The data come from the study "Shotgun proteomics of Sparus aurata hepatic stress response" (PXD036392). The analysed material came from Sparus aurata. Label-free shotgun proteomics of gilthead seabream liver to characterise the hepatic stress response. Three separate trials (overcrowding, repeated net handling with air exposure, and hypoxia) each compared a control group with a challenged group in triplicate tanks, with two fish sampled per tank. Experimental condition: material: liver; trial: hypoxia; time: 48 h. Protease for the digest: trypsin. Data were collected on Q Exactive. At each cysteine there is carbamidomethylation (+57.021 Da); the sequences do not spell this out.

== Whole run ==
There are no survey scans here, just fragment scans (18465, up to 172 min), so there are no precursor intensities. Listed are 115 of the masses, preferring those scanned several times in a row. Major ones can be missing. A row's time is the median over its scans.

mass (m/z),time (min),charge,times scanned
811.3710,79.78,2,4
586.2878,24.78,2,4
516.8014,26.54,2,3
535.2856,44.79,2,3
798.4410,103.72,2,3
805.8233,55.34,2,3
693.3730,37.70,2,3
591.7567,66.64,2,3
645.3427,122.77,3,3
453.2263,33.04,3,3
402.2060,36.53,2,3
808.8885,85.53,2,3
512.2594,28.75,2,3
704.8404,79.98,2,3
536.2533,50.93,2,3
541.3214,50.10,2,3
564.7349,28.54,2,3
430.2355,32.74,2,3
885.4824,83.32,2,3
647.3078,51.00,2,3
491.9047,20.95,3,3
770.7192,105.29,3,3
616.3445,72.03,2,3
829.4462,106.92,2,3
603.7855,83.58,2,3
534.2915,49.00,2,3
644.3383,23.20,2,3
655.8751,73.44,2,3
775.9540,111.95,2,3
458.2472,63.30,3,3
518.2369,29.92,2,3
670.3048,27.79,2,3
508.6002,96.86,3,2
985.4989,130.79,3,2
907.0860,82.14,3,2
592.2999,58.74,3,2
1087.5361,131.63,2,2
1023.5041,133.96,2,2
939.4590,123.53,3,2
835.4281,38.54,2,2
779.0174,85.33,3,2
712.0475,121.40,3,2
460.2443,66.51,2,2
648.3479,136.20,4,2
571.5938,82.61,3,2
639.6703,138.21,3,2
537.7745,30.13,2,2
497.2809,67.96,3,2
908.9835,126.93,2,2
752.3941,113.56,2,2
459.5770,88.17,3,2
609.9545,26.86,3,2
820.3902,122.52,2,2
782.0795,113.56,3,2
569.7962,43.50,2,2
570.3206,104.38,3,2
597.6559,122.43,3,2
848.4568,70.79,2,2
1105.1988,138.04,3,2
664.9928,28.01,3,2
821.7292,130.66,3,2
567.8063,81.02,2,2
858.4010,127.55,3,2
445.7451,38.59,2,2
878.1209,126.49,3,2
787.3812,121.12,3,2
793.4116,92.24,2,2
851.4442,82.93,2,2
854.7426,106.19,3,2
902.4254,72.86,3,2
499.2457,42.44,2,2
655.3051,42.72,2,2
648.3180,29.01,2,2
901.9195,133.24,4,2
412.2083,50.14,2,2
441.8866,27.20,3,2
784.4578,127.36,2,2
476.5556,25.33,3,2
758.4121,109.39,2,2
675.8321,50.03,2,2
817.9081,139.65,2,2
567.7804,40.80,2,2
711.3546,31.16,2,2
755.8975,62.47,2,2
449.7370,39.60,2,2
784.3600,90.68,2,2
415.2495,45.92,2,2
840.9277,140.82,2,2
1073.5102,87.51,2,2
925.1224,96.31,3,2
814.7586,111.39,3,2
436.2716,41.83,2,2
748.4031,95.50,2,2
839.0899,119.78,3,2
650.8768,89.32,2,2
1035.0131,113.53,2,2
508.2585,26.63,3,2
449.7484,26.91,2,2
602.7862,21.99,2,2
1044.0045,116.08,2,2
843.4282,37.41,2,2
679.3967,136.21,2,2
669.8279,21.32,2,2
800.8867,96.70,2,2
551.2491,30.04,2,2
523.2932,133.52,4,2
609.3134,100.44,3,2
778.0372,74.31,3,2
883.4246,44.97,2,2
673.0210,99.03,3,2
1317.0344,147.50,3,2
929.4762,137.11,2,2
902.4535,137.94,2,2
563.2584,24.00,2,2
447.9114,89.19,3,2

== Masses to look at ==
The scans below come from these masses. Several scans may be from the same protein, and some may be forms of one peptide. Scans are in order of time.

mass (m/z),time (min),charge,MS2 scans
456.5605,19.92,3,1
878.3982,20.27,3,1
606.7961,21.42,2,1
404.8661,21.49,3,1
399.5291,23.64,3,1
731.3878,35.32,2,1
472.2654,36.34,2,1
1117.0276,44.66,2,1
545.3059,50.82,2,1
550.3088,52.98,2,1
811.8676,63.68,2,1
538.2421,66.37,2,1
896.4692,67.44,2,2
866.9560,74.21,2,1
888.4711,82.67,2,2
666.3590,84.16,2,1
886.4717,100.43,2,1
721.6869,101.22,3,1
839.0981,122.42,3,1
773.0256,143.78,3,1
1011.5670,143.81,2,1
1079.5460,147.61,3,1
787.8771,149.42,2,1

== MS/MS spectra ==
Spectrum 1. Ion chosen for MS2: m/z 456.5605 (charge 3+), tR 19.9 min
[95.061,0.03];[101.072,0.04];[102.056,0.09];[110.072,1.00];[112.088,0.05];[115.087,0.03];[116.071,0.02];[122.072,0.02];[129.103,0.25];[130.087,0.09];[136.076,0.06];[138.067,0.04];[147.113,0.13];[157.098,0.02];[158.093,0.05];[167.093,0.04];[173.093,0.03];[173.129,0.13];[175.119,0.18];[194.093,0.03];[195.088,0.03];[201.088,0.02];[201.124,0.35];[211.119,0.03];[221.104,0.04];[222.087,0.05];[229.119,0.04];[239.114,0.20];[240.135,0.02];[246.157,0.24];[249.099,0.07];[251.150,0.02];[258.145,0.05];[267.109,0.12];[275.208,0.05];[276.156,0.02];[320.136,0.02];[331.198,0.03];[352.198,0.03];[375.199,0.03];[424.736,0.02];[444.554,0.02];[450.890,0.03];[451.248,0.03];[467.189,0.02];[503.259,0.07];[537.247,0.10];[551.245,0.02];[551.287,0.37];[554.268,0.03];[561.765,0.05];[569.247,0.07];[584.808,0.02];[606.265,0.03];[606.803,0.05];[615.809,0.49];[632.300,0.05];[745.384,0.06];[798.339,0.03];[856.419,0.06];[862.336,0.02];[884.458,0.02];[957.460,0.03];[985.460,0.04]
Fragment matches:
ion	m/z
y1	175.119
y2	246.157
y3	375.199
y4	503.259
y5	632.300
y6	745.384
y7^2	451.248
y9^2	551.287
y10^2	615.809
b2	267.109
b4	467.189
b9^2	561.765
y1-NH3	158.093
y7-NH3	884.458
y10-H2O^2	606.803
b2-H2O	249.099
b3-H2O	320.136
b5-NH3	606.265
a2	239.114
p-NH3^3	450.890
int EA-CO	173.093
int EA	201.088
imm(Q)	101.072
imm(E)	102.056
imm(H)	110.072
imm(R-NH3)	112.088
Likeliest peptide: HEAERLEQEAR, 99%
From: Major vault protein (MVP, A0A671WGR6)

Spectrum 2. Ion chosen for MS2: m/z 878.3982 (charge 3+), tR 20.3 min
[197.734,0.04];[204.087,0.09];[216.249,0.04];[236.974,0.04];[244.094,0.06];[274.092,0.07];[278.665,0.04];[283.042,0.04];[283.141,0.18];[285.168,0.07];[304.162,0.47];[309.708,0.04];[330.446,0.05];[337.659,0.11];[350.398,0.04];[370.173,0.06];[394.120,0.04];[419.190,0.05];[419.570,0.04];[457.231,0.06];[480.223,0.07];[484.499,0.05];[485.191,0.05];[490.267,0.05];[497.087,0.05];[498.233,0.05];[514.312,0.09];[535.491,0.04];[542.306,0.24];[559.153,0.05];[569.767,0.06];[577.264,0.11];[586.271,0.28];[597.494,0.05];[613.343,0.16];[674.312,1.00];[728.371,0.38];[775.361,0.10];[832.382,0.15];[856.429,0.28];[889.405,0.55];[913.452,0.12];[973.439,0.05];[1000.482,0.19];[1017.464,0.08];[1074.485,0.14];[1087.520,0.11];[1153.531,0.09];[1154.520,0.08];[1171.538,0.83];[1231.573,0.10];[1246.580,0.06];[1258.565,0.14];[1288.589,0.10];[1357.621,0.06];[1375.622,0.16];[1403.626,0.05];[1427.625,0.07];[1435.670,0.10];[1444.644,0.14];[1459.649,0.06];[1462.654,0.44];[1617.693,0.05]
Fragment matches:
ion	m/z
y2	304.162
y3	419.190
y5	577.264
y6	674.312
y6^2	337.659
y7	775.361
y8	832.382
y9	889.405
y10	1017.464
y11	1074.485
y12	1171.538
y12^2	586.271
y13	1258.565
y16	1459.649
b2	285.168
b5	542.306
b6	613.343
b7	728.371
b8	856.429
b9	913.452
b9^2	457.231
b10	1000.482
b11	1087.520
b13	1231.573
b14	1288.589
b15	1375.622
b16	1462.654
y12-H2O	1153.531
y12-NH3	1154.520
b15-H2O	1357.621
b16-H2O	1444.644
a5	514.312
int DQ	244.094
int PGQ	283.141
int SPGQ	370.173
int PGQGGT	498.233
Likeliest peptide: RQTGVADQGSSSGGSSPGQGGTPGTDER, 99%
From: La ribonucleoprotein 1, translational regulator (LARP1, A0A671Y6Q2)

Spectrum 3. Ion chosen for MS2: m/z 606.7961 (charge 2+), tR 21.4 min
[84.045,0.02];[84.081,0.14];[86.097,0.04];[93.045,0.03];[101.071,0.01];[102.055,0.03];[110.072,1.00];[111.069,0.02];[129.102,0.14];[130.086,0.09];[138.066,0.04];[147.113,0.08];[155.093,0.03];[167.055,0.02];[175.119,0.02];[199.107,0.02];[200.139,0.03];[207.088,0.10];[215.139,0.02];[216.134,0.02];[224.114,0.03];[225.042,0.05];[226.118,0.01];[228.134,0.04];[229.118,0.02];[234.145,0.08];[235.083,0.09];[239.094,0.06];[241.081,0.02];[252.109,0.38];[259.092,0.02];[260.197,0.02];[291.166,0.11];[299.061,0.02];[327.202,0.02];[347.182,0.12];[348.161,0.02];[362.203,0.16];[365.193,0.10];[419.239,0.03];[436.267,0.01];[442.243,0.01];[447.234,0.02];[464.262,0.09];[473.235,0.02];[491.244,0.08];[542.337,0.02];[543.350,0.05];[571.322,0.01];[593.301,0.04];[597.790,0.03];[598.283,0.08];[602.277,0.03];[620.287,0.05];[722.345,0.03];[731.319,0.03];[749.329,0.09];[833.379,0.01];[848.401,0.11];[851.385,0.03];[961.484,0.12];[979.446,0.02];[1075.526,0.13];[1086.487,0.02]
Fragment matches:
ion	m/z
y1	147.113
y2	234.145
y3	291.166
y4	362.203
y5	491.244
y6	620.287
y7	749.329
y8	848.401
y9	961.484
y10	1075.526
b2	252.109
b3	365.193
b4	464.262
b5	593.301
b6	722.345
b7	851.385
b9	979.446
y1-H2O	129.102
y1-NH3	130.086
y2-H2O	216.134
y5-H2O	473.235
y6-H2O	602.277
y7-H2O	731.319
b2-NH3	235.083
b3-H2O	347.182
b4-NH3	447.234
b7-H2O	833.379
a2	224.114
a4	436.267
p-H2O^2	597.790
p-NH3^2	598.283
int NL-CO	200.139
int NL	228.134
int VE	229.118
int EE-H2O	241.081
int EE	259.092
int NLV	327.202
imm(E-H2O)	84.045
imm(K-NH3)	84.081
imm(L/I)	86.097
imm(E)	102.055
imm(H)	110.072
Likeliest peptide: HNLVEEEAGSK, 99%
From: Elastase 3 like (ela3l, A0A671XWU4)

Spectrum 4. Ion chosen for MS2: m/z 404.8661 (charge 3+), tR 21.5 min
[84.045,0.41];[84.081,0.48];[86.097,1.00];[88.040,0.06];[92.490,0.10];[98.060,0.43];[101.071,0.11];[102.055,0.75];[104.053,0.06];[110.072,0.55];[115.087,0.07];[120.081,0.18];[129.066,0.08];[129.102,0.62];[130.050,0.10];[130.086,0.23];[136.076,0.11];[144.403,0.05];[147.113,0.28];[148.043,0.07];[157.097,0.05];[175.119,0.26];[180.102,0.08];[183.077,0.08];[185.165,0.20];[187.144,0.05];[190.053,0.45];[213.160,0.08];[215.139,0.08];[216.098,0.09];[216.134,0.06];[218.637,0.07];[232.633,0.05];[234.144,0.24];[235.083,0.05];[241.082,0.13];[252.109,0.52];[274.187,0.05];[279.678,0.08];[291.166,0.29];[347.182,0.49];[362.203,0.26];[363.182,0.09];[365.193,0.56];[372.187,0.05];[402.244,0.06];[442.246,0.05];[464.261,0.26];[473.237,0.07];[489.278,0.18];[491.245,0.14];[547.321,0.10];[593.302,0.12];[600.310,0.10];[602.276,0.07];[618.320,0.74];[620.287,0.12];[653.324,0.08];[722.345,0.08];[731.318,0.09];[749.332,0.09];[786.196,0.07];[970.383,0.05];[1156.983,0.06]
Same neutral mass as scan 3, in a different charge state and at about the same time. Recurring here: that scan's b6, y1, y2, y3, y4, y5, y6 and y7.
Fragment matches:
ion	m/z
y1	147.113
y2	234.144
y3	291.166
y4	362.203
y5	491.245
y6	620.287
y7	749.332
b2	252.109
b3	365.193
b4	464.261
b4^2	232.633
b5	593.302
b6	722.345
y1-H2O	129.102
y1-NH3	130.086
y2-H2O	216.134
y5-H2O	473.237
y6-H2O	602.276
y7-H2O	731.318
b2-NH3	235.083
b3-H2O	347.182
int AG-CO	101.071
int AG	129.066
int LV-CO	185.165
int LV	213.160
int AGS	216.098
imm(E-H2O)	84.045
imm(K-NH3)	84.081
imm(L/I)	86.097
imm(E)	102.055
imm(H)	110.072
Likeliest peptide: HNLVEEEAGSK, 99%
From: Elastase 3 like (ela3l, A0A671XWU4)

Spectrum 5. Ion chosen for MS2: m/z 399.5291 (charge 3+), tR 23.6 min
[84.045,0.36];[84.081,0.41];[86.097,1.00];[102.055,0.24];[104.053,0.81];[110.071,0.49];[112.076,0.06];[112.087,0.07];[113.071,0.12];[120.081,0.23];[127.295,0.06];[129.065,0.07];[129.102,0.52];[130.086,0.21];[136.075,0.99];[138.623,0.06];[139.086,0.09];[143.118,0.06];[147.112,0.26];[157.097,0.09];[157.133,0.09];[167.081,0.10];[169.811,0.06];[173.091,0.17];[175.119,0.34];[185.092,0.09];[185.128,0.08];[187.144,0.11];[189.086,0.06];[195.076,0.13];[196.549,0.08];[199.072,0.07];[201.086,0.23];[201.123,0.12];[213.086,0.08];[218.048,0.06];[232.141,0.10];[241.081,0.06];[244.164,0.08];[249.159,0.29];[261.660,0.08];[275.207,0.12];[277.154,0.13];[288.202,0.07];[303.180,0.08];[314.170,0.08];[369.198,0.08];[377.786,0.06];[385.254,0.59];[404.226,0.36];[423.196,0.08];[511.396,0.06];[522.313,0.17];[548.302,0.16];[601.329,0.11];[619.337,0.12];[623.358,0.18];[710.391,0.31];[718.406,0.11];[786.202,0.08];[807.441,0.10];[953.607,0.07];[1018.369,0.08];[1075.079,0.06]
Fragment matches:
ion	m/z
y1	175.119
y2	288.202
y3	385.254
y4	522.313
y4^2	261.660
y5	623.358
y6	710.391
y7	807.441
y7^2	404.226
y5-H2O^2	303.180
b2-H2O	241.081
a1	102.055
int PS-CO	157.097
int PS-H2O	167.081
int PS	185.092
int ST	189.086
int PSTH	423.196
imm(E-H2O)	84.045
imm(L/I)	86.097
imm(M)	104.053
imm(H)	110.071
imm(R-NH3)	112.087
Likeliest peptide: EEMPSTHPIR, 99%
From: a variant or close relative of Tyrosine 3-monooxygenase/tryptophan 5-monooxygenase activation protein beta (YWHAB, A0A671UQC4)

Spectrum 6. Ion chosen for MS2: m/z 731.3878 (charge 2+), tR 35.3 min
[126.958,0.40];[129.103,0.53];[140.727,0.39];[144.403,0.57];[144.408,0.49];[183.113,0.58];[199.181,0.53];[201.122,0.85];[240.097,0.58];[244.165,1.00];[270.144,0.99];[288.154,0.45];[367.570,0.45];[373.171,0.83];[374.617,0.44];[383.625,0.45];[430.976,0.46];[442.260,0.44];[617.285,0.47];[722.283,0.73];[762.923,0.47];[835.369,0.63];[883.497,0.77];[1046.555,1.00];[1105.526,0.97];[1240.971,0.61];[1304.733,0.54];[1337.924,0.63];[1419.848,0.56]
Fragment matches:
ion	m/z
y2	244.165
y8	883.497
y9	1046.555
b3	288.154
b10	1105.526
y1-H2O	129.103
b3-H2O	270.144
Likeliest peptide: STVQYASRPDLPK, 90%
From: Palmitoyl-protein thioesterase ABHD10, mitochondrial (ABHD10, A0A671TV69)

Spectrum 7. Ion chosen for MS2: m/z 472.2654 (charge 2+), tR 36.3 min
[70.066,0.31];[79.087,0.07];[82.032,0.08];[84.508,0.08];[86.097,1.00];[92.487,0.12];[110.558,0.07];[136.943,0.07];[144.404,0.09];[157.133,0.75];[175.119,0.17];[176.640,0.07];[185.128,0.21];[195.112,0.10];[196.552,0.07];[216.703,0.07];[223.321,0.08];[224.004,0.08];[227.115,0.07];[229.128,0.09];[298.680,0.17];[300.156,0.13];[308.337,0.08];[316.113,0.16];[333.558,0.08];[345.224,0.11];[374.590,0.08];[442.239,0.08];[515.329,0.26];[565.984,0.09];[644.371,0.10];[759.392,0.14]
Fragment matches:
ion	m/z
y1	175.119
y3	345.224
y5	515.329
y6	644.371
y7	759.392
b2	185.128
b3	300.156
y2-NH3	229.128
a2	157.133
int DEA	316.113
imm(L/I)	86.097
Likeliest peptide: ALDEAVVAR, 99%
From: 2',3'-cyclic-nucleotide 3'-phosphodiesterase (cnp, A0A671XM69)

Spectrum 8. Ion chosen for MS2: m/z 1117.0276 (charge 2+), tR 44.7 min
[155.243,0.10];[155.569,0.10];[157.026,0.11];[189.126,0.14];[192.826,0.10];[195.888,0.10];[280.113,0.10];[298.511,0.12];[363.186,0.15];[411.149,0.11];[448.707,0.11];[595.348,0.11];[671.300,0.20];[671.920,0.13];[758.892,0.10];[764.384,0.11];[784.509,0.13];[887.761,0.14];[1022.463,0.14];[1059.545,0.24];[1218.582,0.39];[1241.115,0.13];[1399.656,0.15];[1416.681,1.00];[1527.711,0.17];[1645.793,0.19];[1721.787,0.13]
Fragment matches:
ion	m/z
y3	363.186
y10	1022.463
y12	1218.582
y14	1416.681
y16	1645.793
y14-NH3	1399.656
y15-NH3	1527.711
b8-H2O	671.300
Likeliest peptide: AAAESSATQPTPVSGDSEALSEK, 60%; else anything else, 40%
From: Kinectin 1 (KTN1, A0A671USX8), if the peptide is right

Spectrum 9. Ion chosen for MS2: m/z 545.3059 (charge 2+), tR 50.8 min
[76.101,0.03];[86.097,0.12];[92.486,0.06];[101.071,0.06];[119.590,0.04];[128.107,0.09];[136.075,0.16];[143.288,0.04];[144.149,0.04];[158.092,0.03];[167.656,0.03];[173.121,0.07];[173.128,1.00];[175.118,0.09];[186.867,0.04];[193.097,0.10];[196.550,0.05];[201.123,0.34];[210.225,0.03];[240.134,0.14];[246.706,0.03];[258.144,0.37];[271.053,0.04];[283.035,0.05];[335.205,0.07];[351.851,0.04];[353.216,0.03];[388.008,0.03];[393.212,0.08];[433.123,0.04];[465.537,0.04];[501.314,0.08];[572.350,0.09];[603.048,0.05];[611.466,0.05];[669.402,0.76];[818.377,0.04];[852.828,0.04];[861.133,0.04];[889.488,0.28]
Fragment matches:
ion	m/z
y1	175.118
y5	501.314
y6	572.350
y7	669.402
y7^2	335.205
y9	889.488
b2	201.123
b3	258.144
y1-NH3	158.092
b3-H2O	240.134
a2	173.128
int PAAI	353.216
imm(L/I)	86.097
imm(Y)	136.075
Likeliest peptide: TVGYPAAIAAR, 99%
From: Alpha-aminoadipic semialdehyde synthase, mitochondrial (AASS, A0A671V066)

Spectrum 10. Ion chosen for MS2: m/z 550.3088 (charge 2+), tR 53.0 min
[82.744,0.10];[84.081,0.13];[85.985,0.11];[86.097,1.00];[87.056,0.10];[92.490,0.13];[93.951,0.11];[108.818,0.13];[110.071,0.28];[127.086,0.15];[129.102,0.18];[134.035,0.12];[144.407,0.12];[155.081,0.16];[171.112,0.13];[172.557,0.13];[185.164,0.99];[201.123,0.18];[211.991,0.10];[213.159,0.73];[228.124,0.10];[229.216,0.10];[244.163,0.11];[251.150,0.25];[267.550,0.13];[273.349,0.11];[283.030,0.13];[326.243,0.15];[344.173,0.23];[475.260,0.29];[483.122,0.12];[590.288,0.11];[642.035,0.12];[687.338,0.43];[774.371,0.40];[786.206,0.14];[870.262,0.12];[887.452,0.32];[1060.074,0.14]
Fragment matches:
ion	m/z
y5	475.260
y6	590.288
y7	687.338
y7^2	344.173
y8	774.371
y9	887.452
b2	213.159
b3	326.243
a2	185.164
int IS	201.123
imm(L/I)	86.097
Likeliest peptide: LVISPDGGVSR, 99%
From: Allantoate amidinohydrolase (S4W3N7)

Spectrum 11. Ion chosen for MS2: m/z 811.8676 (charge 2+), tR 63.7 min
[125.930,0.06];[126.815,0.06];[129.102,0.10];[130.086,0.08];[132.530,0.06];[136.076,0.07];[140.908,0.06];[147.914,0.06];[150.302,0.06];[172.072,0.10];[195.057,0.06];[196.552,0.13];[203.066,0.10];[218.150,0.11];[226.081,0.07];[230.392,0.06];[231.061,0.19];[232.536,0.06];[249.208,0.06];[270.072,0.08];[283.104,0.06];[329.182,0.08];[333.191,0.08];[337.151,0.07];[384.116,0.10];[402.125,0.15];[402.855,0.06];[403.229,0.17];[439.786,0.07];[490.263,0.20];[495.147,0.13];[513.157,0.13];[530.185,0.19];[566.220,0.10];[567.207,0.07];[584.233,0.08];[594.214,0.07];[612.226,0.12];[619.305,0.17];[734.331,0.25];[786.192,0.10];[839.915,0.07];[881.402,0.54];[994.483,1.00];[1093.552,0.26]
Fragment matches:
ion	m/z
y2	218.150
y4	403.229
y5	490.263
y6	619.305
y7	734.331
y8	881.402
y9	994.483
y10	1093.552
b2	231.061
b4	402.125
b5	530.185
y1-H2O	129.102
y1-NH3	130.086
y3-NH3	329.182
b3-H2O	270.072
b4-H2O	384.116
b5-NH3	513.157
b6-NH3	612.226
a2	203.066
int GN	172.072
Likeliest peptide: DDGNQVLFDESGQAK, 99%
From: Major vault protein (MVP, A0A671WGR6)

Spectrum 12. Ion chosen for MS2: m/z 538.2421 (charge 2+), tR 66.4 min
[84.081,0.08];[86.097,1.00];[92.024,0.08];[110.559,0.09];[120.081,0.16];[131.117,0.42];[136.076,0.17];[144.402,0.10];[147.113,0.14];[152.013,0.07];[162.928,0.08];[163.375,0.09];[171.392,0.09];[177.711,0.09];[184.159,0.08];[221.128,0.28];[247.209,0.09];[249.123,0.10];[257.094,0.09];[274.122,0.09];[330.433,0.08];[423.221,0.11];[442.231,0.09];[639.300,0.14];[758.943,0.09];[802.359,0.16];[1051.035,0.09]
Fragment matches:
ion	m/z
y1	147.113
y3	423.221
y5	639.300
y6	802.359
b2	274.122
imm(K-NH3)	84.081
imm(L/I)	86.097
imm(F)	120.081
imm(Y)	136.076
Likeliest peptide: LCYTDFEK, 99%
From: glutathione transferase (GSTM3, A0A671TME4)

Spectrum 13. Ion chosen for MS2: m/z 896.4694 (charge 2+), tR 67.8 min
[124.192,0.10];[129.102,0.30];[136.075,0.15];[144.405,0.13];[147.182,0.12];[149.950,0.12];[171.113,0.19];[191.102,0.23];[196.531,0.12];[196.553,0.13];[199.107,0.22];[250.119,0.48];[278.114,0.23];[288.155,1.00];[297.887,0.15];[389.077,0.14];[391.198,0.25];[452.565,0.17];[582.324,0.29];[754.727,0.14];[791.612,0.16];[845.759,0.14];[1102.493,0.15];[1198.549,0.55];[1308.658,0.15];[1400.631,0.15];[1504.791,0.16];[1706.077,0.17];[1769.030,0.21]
Fragment matches:
ion	m/z
y2	191.102
y3	288.155
b6	582.324
b13	1308.658
b15	1504.791
Likeliest peptide: GAKPEVPVM[+15.9949]PQGTPVPTA, 60%; else anything else, 40%
From: DNA-(apurinic or apyrimidinic site) lyase (rps3, A0A671UC86), if the peptide is right

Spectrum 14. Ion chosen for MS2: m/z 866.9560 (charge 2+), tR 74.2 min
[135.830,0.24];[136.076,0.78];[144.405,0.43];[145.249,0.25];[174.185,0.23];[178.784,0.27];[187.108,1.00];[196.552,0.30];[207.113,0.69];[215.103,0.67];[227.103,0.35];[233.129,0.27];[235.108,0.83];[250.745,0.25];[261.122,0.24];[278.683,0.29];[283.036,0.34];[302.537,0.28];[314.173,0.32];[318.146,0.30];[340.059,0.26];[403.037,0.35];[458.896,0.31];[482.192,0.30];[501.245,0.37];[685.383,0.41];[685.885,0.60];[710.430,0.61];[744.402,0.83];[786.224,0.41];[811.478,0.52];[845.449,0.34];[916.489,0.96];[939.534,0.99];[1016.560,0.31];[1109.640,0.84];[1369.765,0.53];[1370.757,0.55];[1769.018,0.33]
Fragment matches:
ion	m/z
y6	710.430
y7	811.478
y8	939.534
y10	1109.640
y12	1369.765
y12^2	685.383
b2	235.108
a2	207.113
int PYG	318.146
imm(Y)	136.076
y12^2 isotope	685.885
y12 isotope	1370.757
Likeliest peptide: YAEPYGIQTAHTLIR, 90%
From: Alpha-aminoadipic semialdehyde synthase, mitochondrial (AASS, A0A671V066)

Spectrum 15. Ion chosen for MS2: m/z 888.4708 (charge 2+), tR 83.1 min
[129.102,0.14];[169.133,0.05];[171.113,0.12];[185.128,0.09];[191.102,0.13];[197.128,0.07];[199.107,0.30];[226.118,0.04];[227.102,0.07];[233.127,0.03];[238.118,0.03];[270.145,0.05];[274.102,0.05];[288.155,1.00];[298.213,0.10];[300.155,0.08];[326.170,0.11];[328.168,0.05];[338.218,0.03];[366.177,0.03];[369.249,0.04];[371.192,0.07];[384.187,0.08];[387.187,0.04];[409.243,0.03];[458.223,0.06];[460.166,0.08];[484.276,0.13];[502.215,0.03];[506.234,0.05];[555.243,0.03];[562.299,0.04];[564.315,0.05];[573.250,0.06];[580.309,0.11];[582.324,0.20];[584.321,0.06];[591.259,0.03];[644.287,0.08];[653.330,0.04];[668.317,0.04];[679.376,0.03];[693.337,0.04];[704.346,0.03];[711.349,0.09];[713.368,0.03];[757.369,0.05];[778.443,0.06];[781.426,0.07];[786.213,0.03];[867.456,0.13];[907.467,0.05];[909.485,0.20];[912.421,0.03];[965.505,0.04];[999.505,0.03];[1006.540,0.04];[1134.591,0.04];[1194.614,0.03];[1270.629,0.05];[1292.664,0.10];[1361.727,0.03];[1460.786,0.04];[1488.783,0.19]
Fragment matches:
ion	m/z
y2	191.102
y3	288.155
y5	484.276
y9	867.456
y12	1194.614
b6	582.324
b7	679.376
b8	778.443
b9	909.485
b10	1006.540
b11	1134.591
b13	1292.664
b15	1488.783
y3-H2O	270.145
b6-H2O	564.315
a15	1460.786
int VP-CO	169.133
int TP-CO	171.113
int VP	197.128
int TP	199.107
int PQ	226.118
int PE	227.102
int PEV	326.170
int PVM	328.168
int PQGT	384.187
int PQGTPV	580.309
int PEVPVM	653.330
Likeliest peptide: GAKPEVPVMPQGTPVPTA, 99%
From: DNA-(apurinic or apyrimidinic site) lyase (rps3, A0A671UC86)

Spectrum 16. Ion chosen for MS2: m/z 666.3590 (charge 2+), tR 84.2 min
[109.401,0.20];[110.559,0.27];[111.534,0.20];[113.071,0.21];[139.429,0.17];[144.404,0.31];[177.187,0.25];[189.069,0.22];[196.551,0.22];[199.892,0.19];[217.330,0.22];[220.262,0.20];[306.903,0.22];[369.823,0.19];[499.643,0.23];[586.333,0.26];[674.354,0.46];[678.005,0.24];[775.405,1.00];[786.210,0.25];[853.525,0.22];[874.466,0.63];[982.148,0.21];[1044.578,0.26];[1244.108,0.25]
Fragment matches:
ion	m/z
y8	674.354
y9	775.405
y10	874.466
y12	1044.578
b2	189.069
Likeliest peptide: GMVGLVTGGASGLGR, 90%
From: 3-hydroxyacyl-CoA dehydrogenase type-2 (HSD17B10, A0A671VGZ6)

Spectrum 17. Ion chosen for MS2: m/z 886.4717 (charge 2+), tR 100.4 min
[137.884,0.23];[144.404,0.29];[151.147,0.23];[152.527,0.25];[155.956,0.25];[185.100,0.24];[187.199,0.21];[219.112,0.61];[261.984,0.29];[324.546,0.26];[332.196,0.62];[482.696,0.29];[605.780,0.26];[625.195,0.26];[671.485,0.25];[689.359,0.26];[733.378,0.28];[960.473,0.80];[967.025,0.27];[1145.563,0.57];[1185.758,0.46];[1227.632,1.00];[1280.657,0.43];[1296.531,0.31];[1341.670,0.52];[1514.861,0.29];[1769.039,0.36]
Fragment matches:
ion	m/z
y10	960.473
y13	1227.632
y14	1341.670
b2	219.112
b3	332.196
Likeliest peptide: AFLVNPAVGPEAISGSSR, 90%
From: SIS domain-containing protein (gckr, A0A671YWS5)

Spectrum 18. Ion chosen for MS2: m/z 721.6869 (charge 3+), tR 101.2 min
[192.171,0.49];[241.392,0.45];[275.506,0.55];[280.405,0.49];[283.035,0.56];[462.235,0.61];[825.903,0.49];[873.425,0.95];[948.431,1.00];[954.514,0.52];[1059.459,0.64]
Fragment matches:
ion	m/z
y3	462.235
y7	948.431
b8	873.425
y8-NH3	1059.459
Likeliest peptide: AVIGHTYMLTQDEELWEK, 60%; else anything else, 40%
From: Major vault protein (MVP, A0A671WGR6), if the peptide is right

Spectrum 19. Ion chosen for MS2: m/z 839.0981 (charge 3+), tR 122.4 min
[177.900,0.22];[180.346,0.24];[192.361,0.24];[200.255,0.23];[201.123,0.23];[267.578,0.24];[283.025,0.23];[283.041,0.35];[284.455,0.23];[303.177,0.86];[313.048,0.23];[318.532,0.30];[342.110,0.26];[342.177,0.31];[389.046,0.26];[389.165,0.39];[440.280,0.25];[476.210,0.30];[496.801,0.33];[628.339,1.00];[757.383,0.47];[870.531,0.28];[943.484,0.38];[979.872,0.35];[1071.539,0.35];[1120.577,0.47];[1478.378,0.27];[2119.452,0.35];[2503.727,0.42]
Fragment matches:
ion	m/z
y2	303.177
y5	628.339
y6	757.383
y9	1071.539
int NNL	342.177
int SSVD	389.165
Likeliest peptide: FNQNNLVISSVDIQSVEPIDQR, 60%; else anything else, 40%
From: Major vault protein (MVP, A0A671WGR6), if the peptide is right

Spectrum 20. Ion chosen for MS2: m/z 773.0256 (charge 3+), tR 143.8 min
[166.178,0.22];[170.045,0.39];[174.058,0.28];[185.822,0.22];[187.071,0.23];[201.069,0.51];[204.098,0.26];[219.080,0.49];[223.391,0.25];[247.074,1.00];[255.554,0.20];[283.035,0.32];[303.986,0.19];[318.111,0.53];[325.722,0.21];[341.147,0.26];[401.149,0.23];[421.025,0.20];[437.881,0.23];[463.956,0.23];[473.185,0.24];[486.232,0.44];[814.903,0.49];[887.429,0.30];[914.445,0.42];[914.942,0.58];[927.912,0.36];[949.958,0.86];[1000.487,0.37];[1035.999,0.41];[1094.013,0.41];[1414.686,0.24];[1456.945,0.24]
Fragment matches:
ion	m/z
y2	204.098
y16^2	914.445
y17^2	949.958
y18^2	1000.487
y19^2	1035.999
b2	247.074
b3	318.111
y2-NH3	187.071
b4-H2O	401.149
a2	219.080
y16^2 isotope	914.942
Likeliest peptide: MDATAAELVEERDTALDFLGQ with a sodium ion in place of a proton (+21.982 Da); the site is not settled, 40%; else anything else, 60%
From: Malate dehydrogenase (MDH1, A0A671TE49), if the peptide is right

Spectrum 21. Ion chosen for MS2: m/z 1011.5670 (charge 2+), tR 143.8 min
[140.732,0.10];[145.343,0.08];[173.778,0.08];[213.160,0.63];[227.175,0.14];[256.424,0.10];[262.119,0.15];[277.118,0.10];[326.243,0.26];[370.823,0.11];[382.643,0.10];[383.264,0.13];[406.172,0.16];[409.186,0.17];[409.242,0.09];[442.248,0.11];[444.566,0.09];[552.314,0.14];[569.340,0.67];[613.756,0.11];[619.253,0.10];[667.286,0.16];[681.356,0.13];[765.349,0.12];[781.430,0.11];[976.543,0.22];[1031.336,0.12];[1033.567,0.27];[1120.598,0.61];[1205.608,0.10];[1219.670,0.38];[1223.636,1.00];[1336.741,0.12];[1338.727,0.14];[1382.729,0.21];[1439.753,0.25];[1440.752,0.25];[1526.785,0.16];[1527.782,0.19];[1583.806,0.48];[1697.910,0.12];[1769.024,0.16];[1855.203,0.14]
Fragment matches:
ion	m/z
y4	552.314
y5	681.356
y8	976.543
y9	1033.567
y10	1120.598
y11	1219.670
y12	1382.729
y13	1439.753
y14	1526.785
y15	1583.806
b2	213.160
b3	326.243
int LL	227.175
y13 isotope	1440.752
y14 isotope	1527.782
Likeliest peptide: VLLLGSGYVSGPVVEYLTR, 99%
From: Alpha-aminoadipic semialdehyde synthase, mitochondrial (AASS, A0A671V066)

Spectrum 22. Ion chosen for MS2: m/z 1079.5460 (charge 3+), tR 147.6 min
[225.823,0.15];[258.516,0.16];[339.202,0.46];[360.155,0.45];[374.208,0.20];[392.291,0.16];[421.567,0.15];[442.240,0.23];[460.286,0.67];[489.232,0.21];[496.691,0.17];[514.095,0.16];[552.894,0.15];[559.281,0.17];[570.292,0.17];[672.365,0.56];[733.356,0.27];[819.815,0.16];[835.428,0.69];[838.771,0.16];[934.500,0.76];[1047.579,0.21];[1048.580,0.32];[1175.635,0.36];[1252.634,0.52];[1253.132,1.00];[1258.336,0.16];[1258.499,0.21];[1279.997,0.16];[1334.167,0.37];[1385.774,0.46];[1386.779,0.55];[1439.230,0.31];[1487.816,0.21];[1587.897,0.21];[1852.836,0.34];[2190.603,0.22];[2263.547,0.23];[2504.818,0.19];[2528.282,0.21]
Fragment matches:
ion	m/z
y4	460.286
y6	672.365
y7	835.428
y8	934.500
y9	1047.579
y10	1175.635
y12	1385.774
y22^2	1252.634
y23^2	1334.167
y25^2	1439.230
b3	360.155
b5	570.292
b6	733.356
int PLQ	339.202
int PLY	374.208
y22^2 isotope	1253.132
y12 isotope	1386.779
Likeliest peptide: DPFPLYPGEEIQQDVTPLQIVYPDTALR and a sodium ion in place of a proton (+21.982 Da), position not fixed by the fragments, 40%; else anything else, 60%
From: Major vault protein (MVP, A0A671WGR6), if the peptide is right

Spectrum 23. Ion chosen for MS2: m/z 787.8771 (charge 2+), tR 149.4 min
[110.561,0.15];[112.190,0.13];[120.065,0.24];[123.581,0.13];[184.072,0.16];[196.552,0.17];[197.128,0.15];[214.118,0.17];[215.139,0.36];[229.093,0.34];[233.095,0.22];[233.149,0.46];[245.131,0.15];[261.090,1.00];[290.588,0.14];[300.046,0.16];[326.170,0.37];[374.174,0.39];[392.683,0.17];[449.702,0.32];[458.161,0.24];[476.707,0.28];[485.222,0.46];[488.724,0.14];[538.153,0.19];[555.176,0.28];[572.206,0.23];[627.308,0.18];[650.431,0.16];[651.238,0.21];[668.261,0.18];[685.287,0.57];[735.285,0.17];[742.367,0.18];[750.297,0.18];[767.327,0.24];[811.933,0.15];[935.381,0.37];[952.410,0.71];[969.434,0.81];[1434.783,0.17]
Fragment matches:
ion	m/z
y1	120.065
y2	233.149
b2	229.093
b5	572.206
b6	685.287
b9	969.434
y2-H2O	215.139
b5-NH3	555.176
b6-NH3	668.261
b7-NH3	767.327
b9-NH3	952.410
int IME	374.174
int NNND	458.161
Likeliest peptide: NNNNDIVNAIMELT, 90%
From: Nascent polypeptide associated complex subunit alpha (ptges3b, A0A671VPS0)

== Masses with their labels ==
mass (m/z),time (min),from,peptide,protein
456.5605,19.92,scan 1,HEAERLEQEAR,MVP
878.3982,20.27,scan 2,RQTGVADQGSSSGGSSPGQGGTPGTDER,LARP1
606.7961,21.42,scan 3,HNLVEEEAGSK,ela3l
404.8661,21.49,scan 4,HNLVEEEAGSK,ela3l
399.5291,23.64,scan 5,EEMPSTHPIR,a variant or close relative of YWHAB
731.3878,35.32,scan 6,STVQYASRPDLPK,ABHD10
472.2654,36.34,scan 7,ALDEAVVAR,cnp
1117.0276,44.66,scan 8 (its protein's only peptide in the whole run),AAAESSATQPTPVSGDSEALSEK (uncertain),"KTN1, if the peptide is right (rests on one peptide)"
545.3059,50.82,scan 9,TVGYPAAIAAR,AASS
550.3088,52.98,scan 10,LVISPDGGVSR,Allantoate amidinohydrolase (S4W3N7)
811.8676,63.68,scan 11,DDGNQVLFDESGQAK,MVP
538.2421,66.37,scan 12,LCYTDFEK,GSTM3
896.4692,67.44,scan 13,GAKPEVPVM[+15.9949]PQGTPVPTA (uncertain),"rps3, if the peptide is right"
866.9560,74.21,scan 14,YAEPYGIQTAHTLIR,AASS
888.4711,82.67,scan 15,GAKPEVPVMPQGTPVPTA,rps3
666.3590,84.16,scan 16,GMVGLVTGGASGLGR,HSD17B10
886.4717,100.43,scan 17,AFLVNPAVGPEAISGSSR,gckr
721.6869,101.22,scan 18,AVIGHTYMLTQDEELWEK (uncertain),"MVP, if the peptide is right"
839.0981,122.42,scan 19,FNQNNLVISSVDIQSVEPIDQR (uncertain),"MVP, if the peptide is right"
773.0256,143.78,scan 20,"MDATAAELVEERDTALDFLGQ, carrying a sodium ion in place of a proton (+21.982 Da) at an undetermined site (only a guess)","MDH1, if the peptide is right"
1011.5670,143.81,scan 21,VLLLGSGYVSGPVVEYLTR,AASS
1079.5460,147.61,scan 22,DPFPLYPGEEIQQDVTPLQIVYPDTALR with a sodium ion in place of a proton (+21.982 Da); the site is not settled (only a guess),"MVP, if the peptide is right"
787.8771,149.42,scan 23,NNNNDIVNAIMELT,ptges3b

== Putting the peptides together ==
- Scans 1 and 11: 2 peptides of Major vault protein (MVP, A0A671WGR6). These scans cover residues 81-95 and 696-706 of its 882 residues. Scans 18, 19 and 22 may belong here too.
- Scans 9, 14 and 21: 3 peptides of Alpha-aminoadipic semialdehyde synthase, mitochondrial (AASS, A0A671V066). These scans cover residues 486-504, 712-726 and 877-887 of its 930 residues.